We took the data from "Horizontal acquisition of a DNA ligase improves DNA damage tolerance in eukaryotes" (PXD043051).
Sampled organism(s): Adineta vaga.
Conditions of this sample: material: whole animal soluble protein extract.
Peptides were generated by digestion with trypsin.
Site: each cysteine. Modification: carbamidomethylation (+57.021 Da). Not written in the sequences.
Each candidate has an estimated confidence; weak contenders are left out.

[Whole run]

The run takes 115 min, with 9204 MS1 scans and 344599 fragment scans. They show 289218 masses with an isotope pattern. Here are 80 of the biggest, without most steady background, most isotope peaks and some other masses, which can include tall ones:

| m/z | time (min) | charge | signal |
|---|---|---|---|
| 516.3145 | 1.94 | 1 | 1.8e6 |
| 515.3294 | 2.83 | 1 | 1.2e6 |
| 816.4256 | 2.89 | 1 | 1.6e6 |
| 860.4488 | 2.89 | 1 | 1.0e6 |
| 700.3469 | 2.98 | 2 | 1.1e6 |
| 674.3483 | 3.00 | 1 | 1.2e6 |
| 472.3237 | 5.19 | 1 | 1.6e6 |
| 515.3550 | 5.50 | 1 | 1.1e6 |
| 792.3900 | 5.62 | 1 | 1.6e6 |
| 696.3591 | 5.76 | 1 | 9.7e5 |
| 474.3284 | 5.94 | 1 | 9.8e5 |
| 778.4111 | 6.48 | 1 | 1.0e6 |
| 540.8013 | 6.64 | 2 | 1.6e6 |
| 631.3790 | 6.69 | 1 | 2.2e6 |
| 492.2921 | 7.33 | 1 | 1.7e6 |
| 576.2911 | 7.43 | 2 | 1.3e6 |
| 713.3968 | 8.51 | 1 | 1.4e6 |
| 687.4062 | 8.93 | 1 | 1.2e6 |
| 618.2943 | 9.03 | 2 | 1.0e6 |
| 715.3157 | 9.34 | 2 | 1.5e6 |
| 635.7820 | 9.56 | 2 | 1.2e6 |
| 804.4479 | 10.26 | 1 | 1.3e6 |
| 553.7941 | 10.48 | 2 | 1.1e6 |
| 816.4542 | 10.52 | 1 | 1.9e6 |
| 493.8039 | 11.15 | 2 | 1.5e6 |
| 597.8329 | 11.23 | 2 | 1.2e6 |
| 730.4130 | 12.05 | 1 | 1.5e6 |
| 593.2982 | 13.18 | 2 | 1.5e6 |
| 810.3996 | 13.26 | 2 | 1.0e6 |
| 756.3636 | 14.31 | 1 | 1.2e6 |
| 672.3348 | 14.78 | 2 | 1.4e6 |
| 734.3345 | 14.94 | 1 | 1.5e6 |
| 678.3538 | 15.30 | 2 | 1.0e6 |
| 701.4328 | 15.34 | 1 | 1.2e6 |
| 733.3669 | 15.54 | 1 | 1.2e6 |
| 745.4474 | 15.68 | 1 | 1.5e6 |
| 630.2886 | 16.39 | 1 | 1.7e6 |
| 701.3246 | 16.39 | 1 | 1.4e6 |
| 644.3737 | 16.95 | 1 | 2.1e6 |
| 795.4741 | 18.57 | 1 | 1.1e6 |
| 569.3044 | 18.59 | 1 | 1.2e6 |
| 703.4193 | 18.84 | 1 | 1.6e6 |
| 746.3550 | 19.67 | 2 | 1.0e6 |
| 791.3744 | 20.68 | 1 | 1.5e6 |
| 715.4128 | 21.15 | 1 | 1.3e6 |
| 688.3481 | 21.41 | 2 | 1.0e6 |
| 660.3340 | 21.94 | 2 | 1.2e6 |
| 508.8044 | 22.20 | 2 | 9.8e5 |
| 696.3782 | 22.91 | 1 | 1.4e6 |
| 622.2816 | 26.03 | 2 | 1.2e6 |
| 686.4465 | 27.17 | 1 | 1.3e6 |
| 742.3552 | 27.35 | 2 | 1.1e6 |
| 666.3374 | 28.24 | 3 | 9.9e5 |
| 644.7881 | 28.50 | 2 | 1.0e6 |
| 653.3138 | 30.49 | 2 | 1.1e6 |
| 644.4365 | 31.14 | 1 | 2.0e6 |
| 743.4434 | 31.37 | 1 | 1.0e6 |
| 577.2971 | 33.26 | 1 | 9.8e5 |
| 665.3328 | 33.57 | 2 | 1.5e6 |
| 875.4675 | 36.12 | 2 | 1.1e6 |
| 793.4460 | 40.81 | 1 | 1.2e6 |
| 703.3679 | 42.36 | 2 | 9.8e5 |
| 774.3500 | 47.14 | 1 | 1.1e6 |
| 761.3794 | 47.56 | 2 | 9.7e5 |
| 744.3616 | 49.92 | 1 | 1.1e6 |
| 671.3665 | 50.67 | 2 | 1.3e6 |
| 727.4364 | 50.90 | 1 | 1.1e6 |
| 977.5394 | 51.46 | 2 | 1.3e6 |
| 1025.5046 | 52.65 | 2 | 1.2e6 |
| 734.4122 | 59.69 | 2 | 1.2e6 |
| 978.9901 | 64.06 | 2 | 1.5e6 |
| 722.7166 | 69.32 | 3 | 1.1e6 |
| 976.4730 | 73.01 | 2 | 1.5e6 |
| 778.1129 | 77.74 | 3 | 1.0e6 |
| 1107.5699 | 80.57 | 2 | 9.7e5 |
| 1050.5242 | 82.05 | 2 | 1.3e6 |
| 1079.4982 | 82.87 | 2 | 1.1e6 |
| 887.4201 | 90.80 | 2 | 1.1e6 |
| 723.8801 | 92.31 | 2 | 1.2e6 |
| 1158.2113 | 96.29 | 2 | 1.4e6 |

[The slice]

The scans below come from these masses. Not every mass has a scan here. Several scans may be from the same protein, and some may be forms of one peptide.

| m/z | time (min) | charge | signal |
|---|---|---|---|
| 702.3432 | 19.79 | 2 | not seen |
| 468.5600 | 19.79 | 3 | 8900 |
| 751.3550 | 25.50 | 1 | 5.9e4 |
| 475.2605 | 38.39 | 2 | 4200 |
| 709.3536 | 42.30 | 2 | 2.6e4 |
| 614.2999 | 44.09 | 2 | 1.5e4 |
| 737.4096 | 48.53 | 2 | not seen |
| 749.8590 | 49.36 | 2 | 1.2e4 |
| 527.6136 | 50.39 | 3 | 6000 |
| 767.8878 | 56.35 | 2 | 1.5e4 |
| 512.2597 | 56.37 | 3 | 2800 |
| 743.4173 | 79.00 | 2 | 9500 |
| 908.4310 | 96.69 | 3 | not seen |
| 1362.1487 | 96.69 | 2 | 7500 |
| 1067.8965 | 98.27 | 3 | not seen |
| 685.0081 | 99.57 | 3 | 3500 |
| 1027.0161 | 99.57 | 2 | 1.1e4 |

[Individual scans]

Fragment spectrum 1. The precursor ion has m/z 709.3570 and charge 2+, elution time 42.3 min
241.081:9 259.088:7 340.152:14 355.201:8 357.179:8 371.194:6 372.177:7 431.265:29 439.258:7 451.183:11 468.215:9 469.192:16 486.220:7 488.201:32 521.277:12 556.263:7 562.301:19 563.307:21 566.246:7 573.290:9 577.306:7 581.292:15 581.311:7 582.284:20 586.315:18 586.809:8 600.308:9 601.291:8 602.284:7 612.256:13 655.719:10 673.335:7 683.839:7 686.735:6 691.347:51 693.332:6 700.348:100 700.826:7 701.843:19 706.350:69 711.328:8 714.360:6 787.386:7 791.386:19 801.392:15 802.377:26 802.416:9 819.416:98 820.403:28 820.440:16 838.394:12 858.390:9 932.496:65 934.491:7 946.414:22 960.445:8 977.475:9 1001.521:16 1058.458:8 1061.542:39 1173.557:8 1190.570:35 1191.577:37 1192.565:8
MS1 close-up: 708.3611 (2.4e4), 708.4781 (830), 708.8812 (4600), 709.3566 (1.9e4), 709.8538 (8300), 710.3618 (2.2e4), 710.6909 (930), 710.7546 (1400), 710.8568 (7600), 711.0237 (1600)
Best candidate: QVEELQEMGNIK
Assignment confidence: 99%
Not ruled out: none found
Source protein: Dynein axonemal heavy chain 7 (EDS130_LOCUS5955, A0A813U8H9, Adineta ricciae)
Interpreted peaks: 340.152 = b3-NH3, 357.179 = b3, 371.194 = ELQ internal, 372.177 = EEL internal, 431.265 = y4, 468.215 = b4-H2O, 469.192 = b4-NH3, 486.220 = b4, 562.301 = y5, 581.292 = b5-H2O, 582.284 = b5-NH3, 673.335 = y6-H2O, 691.347 = y6, 700.348 = precursor-H2O^2, 700.826 = precursor-NH3^2, 801.392 = y7-H2O, 802.377 = y7-NH3, 819.416 = y7, 838.394 = b7-H2O, 932.496 = y8, 1061.542 = y9, 1173.557 = y10-NH3, 1190.570 = y10, 1191.577 = y10 M+1

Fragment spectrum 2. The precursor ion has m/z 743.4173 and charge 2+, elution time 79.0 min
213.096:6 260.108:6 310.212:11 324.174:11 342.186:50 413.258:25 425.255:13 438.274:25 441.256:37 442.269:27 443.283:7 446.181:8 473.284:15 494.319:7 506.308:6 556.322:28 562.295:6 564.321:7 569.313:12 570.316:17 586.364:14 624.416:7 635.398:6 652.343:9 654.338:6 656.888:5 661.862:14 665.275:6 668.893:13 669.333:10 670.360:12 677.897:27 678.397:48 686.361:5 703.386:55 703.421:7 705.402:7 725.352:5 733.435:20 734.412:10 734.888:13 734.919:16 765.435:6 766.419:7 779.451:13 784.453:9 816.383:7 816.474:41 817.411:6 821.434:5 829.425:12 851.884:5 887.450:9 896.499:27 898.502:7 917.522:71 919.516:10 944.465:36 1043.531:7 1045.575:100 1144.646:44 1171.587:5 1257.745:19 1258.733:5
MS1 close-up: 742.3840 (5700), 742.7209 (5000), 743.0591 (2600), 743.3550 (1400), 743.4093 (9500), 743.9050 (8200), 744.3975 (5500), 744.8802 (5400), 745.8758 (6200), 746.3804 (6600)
Best candidate: MPLVQTLFNPGLR
Assignment confidence: 99%
Not ruled out: none found
Source protein: Dynein axonemal heavy chain 7 (EDS130_LOCUS5955, A0A813U8H9, Adineta ricciae)
Interpreted peaks: 310.212 = PLV internal, 324.174 = b3-H2O, 342.186 = b3, 413.258 = a4, 425.255 = y4-NH3, 438.274 = PLVQ internal, 441.256 = b4, 442.269 = LVQT internal, 556.322 = y5, 564.321 = y10-NH3^2, 569.313 = b5, 652.343 = b6-H2O, 668.893 = y12-H2O^2, 670.360 = b6, 677.897 = y12^2, 686.361 = y6-NH3, 703.386 = y6, 734.412 = precursor-H2O^2, 734.919 = precursor-H2O^2 M+1, 765.435 = b7-H2O, 766.419 = b7-NH3, 816.474 = y7, 917.522 = y8, 1045.575 = y9, 1144.646 = y10, 1257.745 = y11

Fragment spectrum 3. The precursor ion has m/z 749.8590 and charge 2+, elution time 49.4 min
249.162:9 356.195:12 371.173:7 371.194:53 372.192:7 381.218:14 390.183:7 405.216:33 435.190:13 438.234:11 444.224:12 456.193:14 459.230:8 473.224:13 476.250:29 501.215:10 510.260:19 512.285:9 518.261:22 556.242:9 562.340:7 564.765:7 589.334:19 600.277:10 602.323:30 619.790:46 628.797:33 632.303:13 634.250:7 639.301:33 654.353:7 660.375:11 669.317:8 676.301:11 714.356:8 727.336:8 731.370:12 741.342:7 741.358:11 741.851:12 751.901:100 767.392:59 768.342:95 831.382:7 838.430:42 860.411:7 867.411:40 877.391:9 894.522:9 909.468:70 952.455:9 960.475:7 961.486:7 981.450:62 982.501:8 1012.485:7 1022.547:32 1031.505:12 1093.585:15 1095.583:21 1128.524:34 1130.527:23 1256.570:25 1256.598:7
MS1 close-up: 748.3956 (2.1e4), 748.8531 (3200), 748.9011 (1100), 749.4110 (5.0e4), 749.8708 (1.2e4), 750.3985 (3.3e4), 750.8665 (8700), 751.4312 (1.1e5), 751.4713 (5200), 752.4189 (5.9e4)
Best candidate: IEQFNVEEESFK
Assignment confidence: 99%
Not ruled out: none found
Source protein: Dynein axonemal heavy chain 7 (EDS130_LOCUS5955, A0A813U8H9, Adineta ricciae)
Interpreted peaks: 371.194 = b3, 381.218 = y3, 510.260 = y4, 518.261 = b4, 564.765 = y9^2, 619.790 = y10-H2O^2, 628.797 = y10^2, 632.303 = b5, 639.301 = y5, 714.356 = b6-NH3, 731.370 = b6, 741.342 = precursor-NH3^2, 768.342 = y6, 860.411 = b7, 867.411 = y7, 981.450 = y8, 1128.524 = y9, 1256.570 = y10

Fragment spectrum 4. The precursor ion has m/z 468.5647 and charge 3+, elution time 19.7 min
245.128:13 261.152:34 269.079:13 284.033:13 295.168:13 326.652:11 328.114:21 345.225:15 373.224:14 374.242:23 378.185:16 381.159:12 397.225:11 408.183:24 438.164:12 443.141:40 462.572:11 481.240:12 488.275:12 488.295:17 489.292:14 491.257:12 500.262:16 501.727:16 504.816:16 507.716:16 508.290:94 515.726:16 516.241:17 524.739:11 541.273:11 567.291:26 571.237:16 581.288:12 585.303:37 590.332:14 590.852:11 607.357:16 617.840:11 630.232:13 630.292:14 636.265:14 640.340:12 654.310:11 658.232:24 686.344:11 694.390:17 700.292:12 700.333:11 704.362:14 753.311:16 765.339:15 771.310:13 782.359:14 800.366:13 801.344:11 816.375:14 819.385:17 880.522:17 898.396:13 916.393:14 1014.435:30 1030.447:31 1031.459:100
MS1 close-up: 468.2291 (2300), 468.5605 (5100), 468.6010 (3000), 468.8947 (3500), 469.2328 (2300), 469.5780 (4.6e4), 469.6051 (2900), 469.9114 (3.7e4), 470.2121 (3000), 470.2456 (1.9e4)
Best candidate: PFKPDDDTNLNK
Assignment confidence: 99%
Not ruled out: none found
Source protein: Dynein axonemal heavy chain 7 (EDS130_LOCUS5955, A0A813U8H9, Adineta ricciae)
Interpreted peaks: 245.128 = b2, 261.152 = y2, 295.168 = y5^2, 328.114 = PDD internal, 345.225 = a3, 373.224 = b3, 374.242 = y3, 408.183 = b7^2, 443.141 = PDDD internal, 488.275 = y4, 507.716 = y9-NH3^2, 515.726 = b9^2, 516.241 = y9^2, 567.291 = b5-H2O, 585.303 = b5, 658.232 = PDDDTN internal, 686.344 = y6-H2O, 700.333 = b6, 704.362 = y6, 819.385 = y7, 898.396 = b8-H2O, 916.393 = b8, 1014.435 = y9-NH3, 1030.447 = b9, 1031.459 = y9

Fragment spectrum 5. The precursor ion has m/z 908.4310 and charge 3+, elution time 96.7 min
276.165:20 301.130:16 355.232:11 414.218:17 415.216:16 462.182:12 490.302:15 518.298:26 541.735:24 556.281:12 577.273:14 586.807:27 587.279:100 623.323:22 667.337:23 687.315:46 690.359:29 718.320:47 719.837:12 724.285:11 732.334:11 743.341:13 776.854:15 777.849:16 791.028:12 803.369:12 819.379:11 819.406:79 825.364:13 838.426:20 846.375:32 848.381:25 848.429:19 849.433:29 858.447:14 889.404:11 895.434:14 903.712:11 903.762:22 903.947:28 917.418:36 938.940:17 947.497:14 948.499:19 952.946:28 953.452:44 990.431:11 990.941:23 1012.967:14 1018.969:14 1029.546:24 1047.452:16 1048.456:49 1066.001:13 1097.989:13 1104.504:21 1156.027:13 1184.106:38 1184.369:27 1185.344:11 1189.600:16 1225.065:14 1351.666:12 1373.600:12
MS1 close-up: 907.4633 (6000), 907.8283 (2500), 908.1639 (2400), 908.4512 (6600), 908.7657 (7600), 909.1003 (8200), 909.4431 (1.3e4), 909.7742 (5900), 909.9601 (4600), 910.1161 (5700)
Best candidate: NWLYLEPIFSSPDIMAQMPEEGR
Assignment confidence: 99%
Not ruled out: none found
Source protein: Dynein axonemal heavy chain 7 (EDS130_LOCUS5955, A0A813U8H9, Adineta ricciae)
Interpreted peaks: 301.130 = b2, 414.218 = b3, 462.182 = MAQM internal, 577.273 = b4, 587.279 = y5, 687.315 = y12^2, 690.359 = b5, 718.320 = y6, 819.406 = b6, 846.375 = y7, 917.418 = y8, 952.946 = y17^2, 953.452 = y17^2 M+1, 1029.546 = b8, 1048.456 = y9, 1373.600 = y12

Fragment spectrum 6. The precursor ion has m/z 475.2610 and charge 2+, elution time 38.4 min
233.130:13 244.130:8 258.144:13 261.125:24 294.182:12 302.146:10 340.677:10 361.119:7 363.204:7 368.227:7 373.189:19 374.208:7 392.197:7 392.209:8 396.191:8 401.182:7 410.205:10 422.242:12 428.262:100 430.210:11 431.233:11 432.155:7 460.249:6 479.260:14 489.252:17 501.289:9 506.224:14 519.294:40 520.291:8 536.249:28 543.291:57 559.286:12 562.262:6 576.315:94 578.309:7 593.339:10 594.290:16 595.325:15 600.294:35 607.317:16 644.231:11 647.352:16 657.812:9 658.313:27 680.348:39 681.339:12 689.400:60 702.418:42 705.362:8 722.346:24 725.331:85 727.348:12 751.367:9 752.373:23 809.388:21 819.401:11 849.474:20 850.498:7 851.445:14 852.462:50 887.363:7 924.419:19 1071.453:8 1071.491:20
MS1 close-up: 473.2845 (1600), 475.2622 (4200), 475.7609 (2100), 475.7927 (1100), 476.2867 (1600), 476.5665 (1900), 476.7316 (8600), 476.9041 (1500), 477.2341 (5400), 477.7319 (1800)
Best candidate: PYIGPFQK
Assignment confidence: 99%
Not ruled out: none found
Source protein: Dynein axonemal heavy chain 7 (EDS130_LOCUS5955, A0A813U8H9, Adineta ricciae)
Interpreted peaks: 233.130 = a2, 258.144 = y2-NH3, 261.125 = b2, 373.189 = PFQ internal, 374.208 = b3, 422.242 = y3, 430.210 = GPFQ internal, 431.233 = b4, 519.294 = y4, 559.286 = y5-NH3, 576.315 = y5, 689.400 = y6, 852.462 = y7

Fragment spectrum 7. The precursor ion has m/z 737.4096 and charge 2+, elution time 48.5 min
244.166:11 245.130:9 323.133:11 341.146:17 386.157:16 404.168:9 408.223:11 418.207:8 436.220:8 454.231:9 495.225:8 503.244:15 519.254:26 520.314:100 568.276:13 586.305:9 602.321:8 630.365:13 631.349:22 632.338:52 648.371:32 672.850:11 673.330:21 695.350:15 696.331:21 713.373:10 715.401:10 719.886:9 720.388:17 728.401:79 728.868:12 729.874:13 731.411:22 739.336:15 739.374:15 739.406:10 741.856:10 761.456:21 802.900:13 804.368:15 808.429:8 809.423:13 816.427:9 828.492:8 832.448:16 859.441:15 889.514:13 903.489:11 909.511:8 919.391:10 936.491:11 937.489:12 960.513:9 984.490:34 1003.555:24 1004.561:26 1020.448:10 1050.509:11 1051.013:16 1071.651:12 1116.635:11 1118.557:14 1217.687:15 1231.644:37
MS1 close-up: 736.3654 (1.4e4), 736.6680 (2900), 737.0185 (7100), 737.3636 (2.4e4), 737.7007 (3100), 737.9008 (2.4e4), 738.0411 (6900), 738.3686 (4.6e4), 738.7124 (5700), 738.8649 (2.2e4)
Best candidate: QQTLNQLQPYLK
Assignment confidence: 99%
Not ruled out: none found
Source protein: Dynein axonemal heavy chain 7 (EDS130_LOCUS5955, A0A813U8H9, Adineta ricciae)
Interpreted peaks: 341.146 = b3-NH3, 454.231 = b4-NH3, 520.314 = y4, 568.276 = b5-NH3, 631.349 = y5-NH3, 648.371 = y5, 695.350 = b6-H2O, 696.331 = b6-NH3, 728.401 = precursor-H2O^2, 761.456 = y6, 808.429 = b7-H2O, 809.423 = b7-NH3, 889.514 = y7, 936.491 = b8-H2O, 937.489 = b8-H2O M+1, 1003.555 = y8, 1004.561 = y8 M+1, 1116.635 = y9, 1217.687 = y10

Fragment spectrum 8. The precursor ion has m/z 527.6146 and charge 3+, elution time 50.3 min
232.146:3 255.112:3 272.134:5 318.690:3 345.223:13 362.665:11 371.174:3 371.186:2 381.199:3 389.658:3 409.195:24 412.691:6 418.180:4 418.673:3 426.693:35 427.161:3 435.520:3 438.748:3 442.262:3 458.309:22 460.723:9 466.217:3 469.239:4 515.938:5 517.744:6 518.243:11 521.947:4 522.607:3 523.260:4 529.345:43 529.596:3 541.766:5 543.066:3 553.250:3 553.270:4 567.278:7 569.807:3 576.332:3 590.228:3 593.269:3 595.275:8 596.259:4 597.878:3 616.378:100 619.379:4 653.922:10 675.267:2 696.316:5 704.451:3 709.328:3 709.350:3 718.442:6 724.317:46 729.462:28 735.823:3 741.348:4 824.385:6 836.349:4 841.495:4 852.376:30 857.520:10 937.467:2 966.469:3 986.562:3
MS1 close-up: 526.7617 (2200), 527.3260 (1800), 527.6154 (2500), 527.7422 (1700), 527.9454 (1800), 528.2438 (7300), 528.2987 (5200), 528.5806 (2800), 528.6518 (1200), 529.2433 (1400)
Best candidate: DRHWEQISAIIGR
Assignment confidence: 99%
Not ruled out: none found
Source protein: Dynein axonemal heavy chain 7 (EDS130_LOCUS5955, A0A813U8H9, Adineta ricciae)
Interpreted peaks: 255.112 = b2-NH3, 272.134 = b2, 345.223 = y3, 362.665 = b5^2, 381.199 = a3, 409.195 = b3, 418.180 = b6-NH3^2, 426.693 = b6^2, 458.309 = y4, 517.744 = b8-H2O^2, 529.345 = y5, 567.278 = a4, 595.275 = b4, 616.378 = y6, 724.317 = b5, 729.462 = y7, 824.385 = a6, 852.376 = b6, 857.520 = y8, 986.562 = y9

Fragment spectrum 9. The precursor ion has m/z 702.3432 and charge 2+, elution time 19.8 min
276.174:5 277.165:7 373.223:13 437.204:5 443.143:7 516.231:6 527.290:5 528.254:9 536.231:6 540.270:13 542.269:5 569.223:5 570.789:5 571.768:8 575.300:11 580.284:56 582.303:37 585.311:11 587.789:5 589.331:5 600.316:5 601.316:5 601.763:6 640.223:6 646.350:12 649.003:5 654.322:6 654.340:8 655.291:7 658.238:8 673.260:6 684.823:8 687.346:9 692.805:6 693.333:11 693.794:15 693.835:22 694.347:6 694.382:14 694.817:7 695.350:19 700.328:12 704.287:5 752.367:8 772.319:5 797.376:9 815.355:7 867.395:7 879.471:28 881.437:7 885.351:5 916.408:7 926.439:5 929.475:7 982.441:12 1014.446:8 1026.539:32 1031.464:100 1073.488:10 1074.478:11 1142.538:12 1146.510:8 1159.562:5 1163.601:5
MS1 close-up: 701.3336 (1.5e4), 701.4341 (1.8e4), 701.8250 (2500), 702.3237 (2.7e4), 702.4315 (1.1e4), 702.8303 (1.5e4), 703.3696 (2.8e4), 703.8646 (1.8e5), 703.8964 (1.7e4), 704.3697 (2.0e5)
Same neutral mass as scan 4, in a different charge state and at about the same time. The peaks in common include that scan's b3, b5, b6, b8, y9 and y9^2.
Best candidate: PFKPDDDTNLNK
Assignment confidence: 99%
Not ruled out: none found
Source protein: Dynein axonemal heavy chain 7 (EDS130_LOCUS5955, A0A813U8H9, Adineta ricciae)
Interpreted peaks: 373.223 = b3, 443.143 = PDDD internal, 516.231 = y9^2, 571.768 = y10-NH3^2, 580.284 = y10^2, 585.311 = b5, 589.331 = y5, 693.333 = precursor-H2O^2, 693.835 = precursor-NH3^2, 700.328 = b6, 815.355 = b7, 916.408 = b8, 1014.446 = y9-NH3, 1031.464 = y9, 1142.538 = y10-NH3, 1159.562 = y10

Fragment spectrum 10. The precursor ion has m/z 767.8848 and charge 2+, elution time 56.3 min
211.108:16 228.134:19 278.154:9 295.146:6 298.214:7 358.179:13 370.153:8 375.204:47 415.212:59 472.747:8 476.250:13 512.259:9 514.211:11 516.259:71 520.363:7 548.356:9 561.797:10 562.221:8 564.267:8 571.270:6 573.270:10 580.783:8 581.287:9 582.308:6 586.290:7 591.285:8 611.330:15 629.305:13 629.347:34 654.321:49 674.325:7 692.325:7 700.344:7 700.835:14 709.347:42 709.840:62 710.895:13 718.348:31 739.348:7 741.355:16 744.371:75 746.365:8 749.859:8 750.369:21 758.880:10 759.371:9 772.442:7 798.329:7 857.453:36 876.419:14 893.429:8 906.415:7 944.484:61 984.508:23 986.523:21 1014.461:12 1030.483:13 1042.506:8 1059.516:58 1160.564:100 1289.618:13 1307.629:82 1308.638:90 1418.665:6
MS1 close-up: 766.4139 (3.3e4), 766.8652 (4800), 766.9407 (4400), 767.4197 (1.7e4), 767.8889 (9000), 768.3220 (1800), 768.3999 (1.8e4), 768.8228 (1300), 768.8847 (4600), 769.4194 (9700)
Best candidate: VQFTDSLDITHMK
Assignment confidence: 99%
Not ruled out: none found
Source protein: Dynein axonemal heavy chain 7 (EDS130_LOCUS5955, A0A813U8H9, Adineta ricciae)
Interpreted peaks: 211.108 = b2-NH3, 228.134 = b2, 278.154 = y2, 358.179 = b3-NH3, 370.153 = THM internal, 375.204 = b3, 415.212 = y3, 472.747 = y8^2, 476.250 = b4, 516.259 = y4, 573.270 = b5-H2O, 580.783 = y10^2, 581.287 = y10^2 M+1, 591.285 = b5, 611.330 = y5-H2O, 629.305 = b11^2, 629.347 = y5, 654.321 = y11^2, 709.347 = y12-H2O^2, 709.840 = y12-NH3^2, 718.348 = y12^2, 744.371 = y6, 758.880 = precursor-H2O^2, 759.371 = precursor-NH3^2, 857.453 = y7, 906.415 = b8, 944.484 = y8, 1059.516 = y9, 1160.564 = y10, 1289.618 = y11-H2O, 1307.629 = y11, 1308.638 = y11 M+1, 1418.665 = y12-NH3

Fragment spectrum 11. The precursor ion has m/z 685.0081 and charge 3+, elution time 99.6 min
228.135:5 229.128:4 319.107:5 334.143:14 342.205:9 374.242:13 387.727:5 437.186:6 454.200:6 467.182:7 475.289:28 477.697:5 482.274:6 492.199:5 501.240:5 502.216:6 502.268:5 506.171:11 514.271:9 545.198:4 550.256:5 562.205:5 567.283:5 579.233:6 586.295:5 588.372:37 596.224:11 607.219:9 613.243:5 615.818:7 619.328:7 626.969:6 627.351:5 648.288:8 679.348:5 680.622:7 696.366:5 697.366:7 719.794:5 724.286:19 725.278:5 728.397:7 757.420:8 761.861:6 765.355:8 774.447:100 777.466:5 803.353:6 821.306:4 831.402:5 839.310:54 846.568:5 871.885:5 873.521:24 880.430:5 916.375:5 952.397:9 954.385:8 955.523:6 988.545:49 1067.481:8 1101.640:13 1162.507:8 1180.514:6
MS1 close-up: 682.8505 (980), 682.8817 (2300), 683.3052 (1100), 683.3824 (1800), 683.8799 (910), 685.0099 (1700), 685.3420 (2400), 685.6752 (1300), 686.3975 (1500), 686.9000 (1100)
Best candidate: TMTMMQDILDVWLTVQK
Assignment confidence: 99%
Not ruled out: none found
Source protein: Dynein axonemal heavy chain 7 (EDS130_LOCUS5955, A0A813U8H9, Adineta ricciae)
Interpreted peaks: 228.135 = VQ internal, 334.143 = b3, 342.205 = DIL internal, 374.242 = y3, 387.727 = y6^2, 475.289 = y4, 492.199 = TMMQ internal, 506.171 = MMQD internal, 514.271 = LDVW internal, 588.372 = y5, 596.224 = b5, 679.348 = precursor-NH3^3, 724.286 = b6, 757.420 = y6-NH3, 774.447 = y6, 821.306 = b7-H2O, 839.310 = b7, 873.521 = y7, 952.397 = b8, 988.545 = y8, 1101.640 = y9, 1162.507 = b10-H2O, 1180.514 = b10

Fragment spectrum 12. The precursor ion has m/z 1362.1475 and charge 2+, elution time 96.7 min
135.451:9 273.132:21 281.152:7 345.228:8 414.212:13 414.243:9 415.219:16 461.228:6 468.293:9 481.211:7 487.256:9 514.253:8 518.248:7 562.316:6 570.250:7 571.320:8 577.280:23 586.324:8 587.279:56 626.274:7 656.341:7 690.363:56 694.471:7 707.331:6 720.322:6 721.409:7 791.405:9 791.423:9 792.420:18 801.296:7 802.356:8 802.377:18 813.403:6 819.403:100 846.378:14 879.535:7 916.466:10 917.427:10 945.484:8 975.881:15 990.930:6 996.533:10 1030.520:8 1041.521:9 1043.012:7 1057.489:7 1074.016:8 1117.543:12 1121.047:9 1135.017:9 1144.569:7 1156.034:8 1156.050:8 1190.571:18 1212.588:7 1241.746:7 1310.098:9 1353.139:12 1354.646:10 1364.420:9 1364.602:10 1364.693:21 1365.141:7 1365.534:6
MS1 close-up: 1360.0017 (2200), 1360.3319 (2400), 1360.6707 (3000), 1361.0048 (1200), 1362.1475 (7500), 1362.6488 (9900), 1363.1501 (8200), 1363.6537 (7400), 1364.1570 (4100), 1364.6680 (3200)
Same neutral mass as scan 5, in a different charge state and at about the same time. The peaks in common include that scan's b3, b4, b5, b6, y5, y7 and y8.
Best candidate: NWLYLEPIFSSPDIMAQMPEEGR
Assignment confidence: 90%
Not ruled out: none found
Source protein: Dynein axonemal heavy chain 7 (EDS130_LOCUS5955, A0A813U8H9, Adineta ricciae)
Interpreted peaks: 273.132 = a2, 414.212 = b3, 487.256 = EPIF internal, 570.250 = y5-NH3, 577.280 = b4, 587.279 = y5, 690.363 = b5, 802.377 = b6-NH3, 819.403 = b6, 846.378 = y7, 916.466 = b7, 917.427 = y8, 1074.016 = y19^2, 1353.139 = precursor-H2O^2

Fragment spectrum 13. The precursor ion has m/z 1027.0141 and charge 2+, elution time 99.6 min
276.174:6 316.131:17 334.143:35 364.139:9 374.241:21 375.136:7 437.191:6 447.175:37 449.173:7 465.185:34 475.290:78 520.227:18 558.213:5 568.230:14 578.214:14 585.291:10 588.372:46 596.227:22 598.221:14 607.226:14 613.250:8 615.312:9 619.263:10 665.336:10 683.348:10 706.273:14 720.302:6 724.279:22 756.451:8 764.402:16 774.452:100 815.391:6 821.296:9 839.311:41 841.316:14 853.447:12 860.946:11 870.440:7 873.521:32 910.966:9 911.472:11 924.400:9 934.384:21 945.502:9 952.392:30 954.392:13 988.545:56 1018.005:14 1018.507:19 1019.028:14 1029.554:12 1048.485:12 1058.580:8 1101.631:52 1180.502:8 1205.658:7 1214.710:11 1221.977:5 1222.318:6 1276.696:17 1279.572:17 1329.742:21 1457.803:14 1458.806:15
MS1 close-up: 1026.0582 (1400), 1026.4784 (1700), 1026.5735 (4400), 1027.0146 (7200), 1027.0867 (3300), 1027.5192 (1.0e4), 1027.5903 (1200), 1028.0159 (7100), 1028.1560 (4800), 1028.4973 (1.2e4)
The same neutral mass as scan 11, at another charge and at about the same time. The peaks in common include scan 11's b10, y3, y4, y5, y6, y7, y8 and y9.
Best candidate: TMTMMQDILDVWLTVQK
Assignment confidence: 99%
Not ruled out: none found
Source protein: Dynein axonemal heavy chain 7 (EDS130_LOCUS5955, A0A813U8H9, Adineta ricciae)
Interpreted peaks: 316.131 = b3-H2O, 334.143 = b3, 364.139 = MTM internal, 374.241 = y3, 375.136 = MQD internal, 437.191 = a4, 447.175 = b4-H2O, 465.185 = b4, 475.290 = y4, 568.230 = a5, 578.214 = b5-H2O, 588.372 = y5, 596.227 = b5, 706.273 = b6-H2O, 724.279 = b6, 774.452 = y6, 821.296 = b7-H2O, 839.311 = b7, 873.521 = y7, 910.966 = y15^2, 911.472 = y15^2 M+1, 924.400 = a8, 934.384 = b8-H2O, 952.392 = b8, 988.545 = y8, 1018.005 = precursor-H2O^2, 1018.507 = precursor-NH3^2, 1101.631 = y9, 1180.502 = b10, 1214.710 = y10, 1279.572 = b11, 1329.742 = y11, 1457.803 = y12, 1458.806 = y12 M+1

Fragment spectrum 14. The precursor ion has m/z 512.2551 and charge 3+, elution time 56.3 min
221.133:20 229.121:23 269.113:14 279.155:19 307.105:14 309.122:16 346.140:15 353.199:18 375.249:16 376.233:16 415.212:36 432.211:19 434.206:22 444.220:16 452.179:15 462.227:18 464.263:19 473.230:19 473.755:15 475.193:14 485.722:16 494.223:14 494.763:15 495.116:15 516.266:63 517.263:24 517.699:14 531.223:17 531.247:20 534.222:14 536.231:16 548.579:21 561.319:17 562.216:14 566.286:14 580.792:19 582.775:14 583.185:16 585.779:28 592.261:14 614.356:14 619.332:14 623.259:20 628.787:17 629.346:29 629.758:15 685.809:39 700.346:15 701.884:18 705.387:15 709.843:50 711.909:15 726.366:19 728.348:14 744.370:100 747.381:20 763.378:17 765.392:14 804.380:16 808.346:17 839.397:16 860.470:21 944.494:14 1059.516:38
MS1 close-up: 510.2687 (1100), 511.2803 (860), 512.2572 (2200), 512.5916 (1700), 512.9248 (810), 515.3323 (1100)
The same neutral mass as scan 10, in a different charge state and at about the same time. Shared peaks include that scan's y3, y4, y5, y6, y8, y9 and y10^2.
Best candidate: VQFTDSLDITHMK
Assignment confidence: 99%
Not ruled out: none found
Source protein: Dynein axonemal heavy chain 7 (EDS130_LOCUS5955, A0A813U8H9, Adineta ricciae)
Interpreted peaks: 415.212 = y3, 516.266 = y4, 580.792 = y10^2, 629.346 = y5, 709.843 = y12-NH3^2, 726.366 = y6-H2O, 744.370 = y6, 944.494 = y8, 1059.516 = y9

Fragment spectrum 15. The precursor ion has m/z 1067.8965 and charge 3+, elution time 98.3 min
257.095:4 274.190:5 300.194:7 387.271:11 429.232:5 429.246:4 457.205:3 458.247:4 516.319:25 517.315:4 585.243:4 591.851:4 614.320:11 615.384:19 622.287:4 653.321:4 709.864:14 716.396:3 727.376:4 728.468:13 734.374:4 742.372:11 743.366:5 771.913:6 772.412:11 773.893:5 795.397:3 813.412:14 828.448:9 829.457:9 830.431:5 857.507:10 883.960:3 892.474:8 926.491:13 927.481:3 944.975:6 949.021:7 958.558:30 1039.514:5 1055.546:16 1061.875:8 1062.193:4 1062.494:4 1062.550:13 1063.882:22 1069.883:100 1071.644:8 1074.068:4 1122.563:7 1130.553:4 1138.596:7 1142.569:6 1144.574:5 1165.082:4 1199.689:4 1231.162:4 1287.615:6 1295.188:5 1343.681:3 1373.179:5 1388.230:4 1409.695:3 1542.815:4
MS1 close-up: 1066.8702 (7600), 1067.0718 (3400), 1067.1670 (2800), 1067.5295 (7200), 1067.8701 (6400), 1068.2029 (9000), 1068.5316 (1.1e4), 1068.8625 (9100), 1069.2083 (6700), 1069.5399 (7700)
Best candidate: SIVEGQEALQAYLQLNNDQINEIVELVR as its M+3 isotope
Assignment confidence: 55%
Not ruled out: SIVEGQEALQAYLQLNN(deam)DQINEIVELVR as its M+2 isotope [10%]; SIVEGQEALQAYLQLNNDQIN(deam)EIVELVR as its M+2 isotope [10%]; SIVEGQEALQAYLQLN(deam)NDQINEIVELVR as its M+2 isotope [10%]
Source protein: Dynein axonemal heavy chain 7 (EDS130_LOCUS5955, A0A813U8H9, Adineta ricciae)
Interpreted peaks, assuming the first: 274.190 = y2, 300.194 = b3, 387.271 = y3, 429.232 = b4, 457.205 = LNND internal, 516.319 = y4, 614.320 = b6, 615.384 = y5, 728.468 = y6, 743.366 = b7, 857.507 = y7, 927.481 = b9, 1055.546 = b10

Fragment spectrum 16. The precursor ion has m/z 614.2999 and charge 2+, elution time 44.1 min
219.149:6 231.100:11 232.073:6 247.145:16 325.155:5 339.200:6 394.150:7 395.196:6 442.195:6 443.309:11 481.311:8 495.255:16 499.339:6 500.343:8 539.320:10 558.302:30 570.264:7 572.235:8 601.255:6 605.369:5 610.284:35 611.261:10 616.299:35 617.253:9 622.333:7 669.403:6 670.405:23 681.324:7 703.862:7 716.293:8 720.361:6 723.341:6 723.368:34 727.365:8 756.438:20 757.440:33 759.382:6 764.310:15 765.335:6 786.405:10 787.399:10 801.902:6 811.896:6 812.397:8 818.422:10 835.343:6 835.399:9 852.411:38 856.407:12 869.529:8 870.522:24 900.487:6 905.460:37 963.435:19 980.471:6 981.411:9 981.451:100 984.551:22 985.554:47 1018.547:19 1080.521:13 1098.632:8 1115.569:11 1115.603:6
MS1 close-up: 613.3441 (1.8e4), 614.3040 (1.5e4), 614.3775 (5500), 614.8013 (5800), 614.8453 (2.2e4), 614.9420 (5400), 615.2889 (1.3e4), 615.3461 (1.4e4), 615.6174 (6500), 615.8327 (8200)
Best candidate: FVEELDNYAK
Assignment confidence: 99%
Not ruled out: none found
Source protein: Dynein axonemal heavy chain 7 (EDS130_LOCUS5955, A0A813U8H9, Adineta ricciae)
Interpreted peaks: 219.149 = a2, 247.145 = b2, 495.255 = y4, 610.284 = y5, 723.368 = y6, 852.411 = y7, 963.435 = y8-H2O, 981.451 = y8, 1080.521 = y9
Likely interfering peptide: IPLSDNSIIEK (2+), giving 727.365 = b7, 818.422 = y7, 905.460 = y8, 1018.547 = y9, 1115.603 = y10

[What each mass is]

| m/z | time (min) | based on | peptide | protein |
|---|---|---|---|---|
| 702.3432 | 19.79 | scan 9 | PFKPDDDTNLNK | Dynein axonemal heavy chain 7 (A0A813U8H9) |
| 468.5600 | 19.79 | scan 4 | PFKPDDDTNLNK | Dynein axonemal heavy chain 7 (A0A813U8H9) |
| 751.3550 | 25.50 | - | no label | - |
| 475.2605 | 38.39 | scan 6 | PYIGPFQK | Dynein axonemal heavy chain 7 (A0A813U8H9) |
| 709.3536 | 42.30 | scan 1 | QVEELQEMGNIK | Dynein axonemal heavy chain 7 (A0A813U8H9) |
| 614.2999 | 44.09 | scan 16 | FVEELDNYAK | Dynein axonemal heavy chain 7 (A0A813U8H9) |
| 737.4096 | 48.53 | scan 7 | QQTLNQLQPYLK | Dynein axonemal heavy chain 7 (A0A813U8H9) |
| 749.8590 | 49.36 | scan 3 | IEQFNVEEESFK | Dynein axonemal heavy chain 7 (A0A813U8H9) |
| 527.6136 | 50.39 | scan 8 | DRHWEQISAIIGR | Dynein axonemal heavy chain 7 (A0A813U8H9) |
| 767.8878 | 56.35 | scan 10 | VQFTDSLDITHMK | Dynein axonemal heavy chain 7 (A0A813U8H9) |
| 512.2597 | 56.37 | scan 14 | VQFTDSLDITHMK | Dynein axonemal heavy chain 7 (A0A813U8H9) |
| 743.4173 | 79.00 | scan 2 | MPLVQTLFNPGLR | Dynein axonemal heavy chain 7 (A0A813U8H9) |
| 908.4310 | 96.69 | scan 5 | NWLYLEPIFSSPDIMAQMPEEGR | Dynein axonemal heavy chain 7 (A0A813U8H9) |
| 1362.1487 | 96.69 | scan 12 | NWLYLEPIFSSPDIMAQMPEEGR | Dynein axonemal heavy chain 7 (A0A813U8H9) |
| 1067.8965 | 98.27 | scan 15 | SIVEGQEALQAYLQLNNDQINEIVELVR as its M+3 isotope (uncertain) | Dynein axonemal heavy chain 7 (A0A813U8H9) |
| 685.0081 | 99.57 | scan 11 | TMTMMQDILDVWLTVQK | Dynein axonemal heavy chain 7 (A0A813U8H9) |
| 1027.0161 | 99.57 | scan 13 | TMTMMQDILDVWLTVQK | Dynein axonemal heavy chain 7 (A0A813U8H9) |

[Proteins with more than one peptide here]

- Scans 1, 2, 3, 4, 5, 6, 7, 8, 9, 10, 11, 12, 13, 14, 15 and 16: 12 peptides of Dynein axonemal heavy chain 7 (EDS130_LOCUS5955, A0A813U8H9, Adineta ricciae). These scans cover residues 683-704, 727-738, 748-759, 829-866, 945-952, 960-999, 1097-1109 and 1189-1216 of its 4363 residues.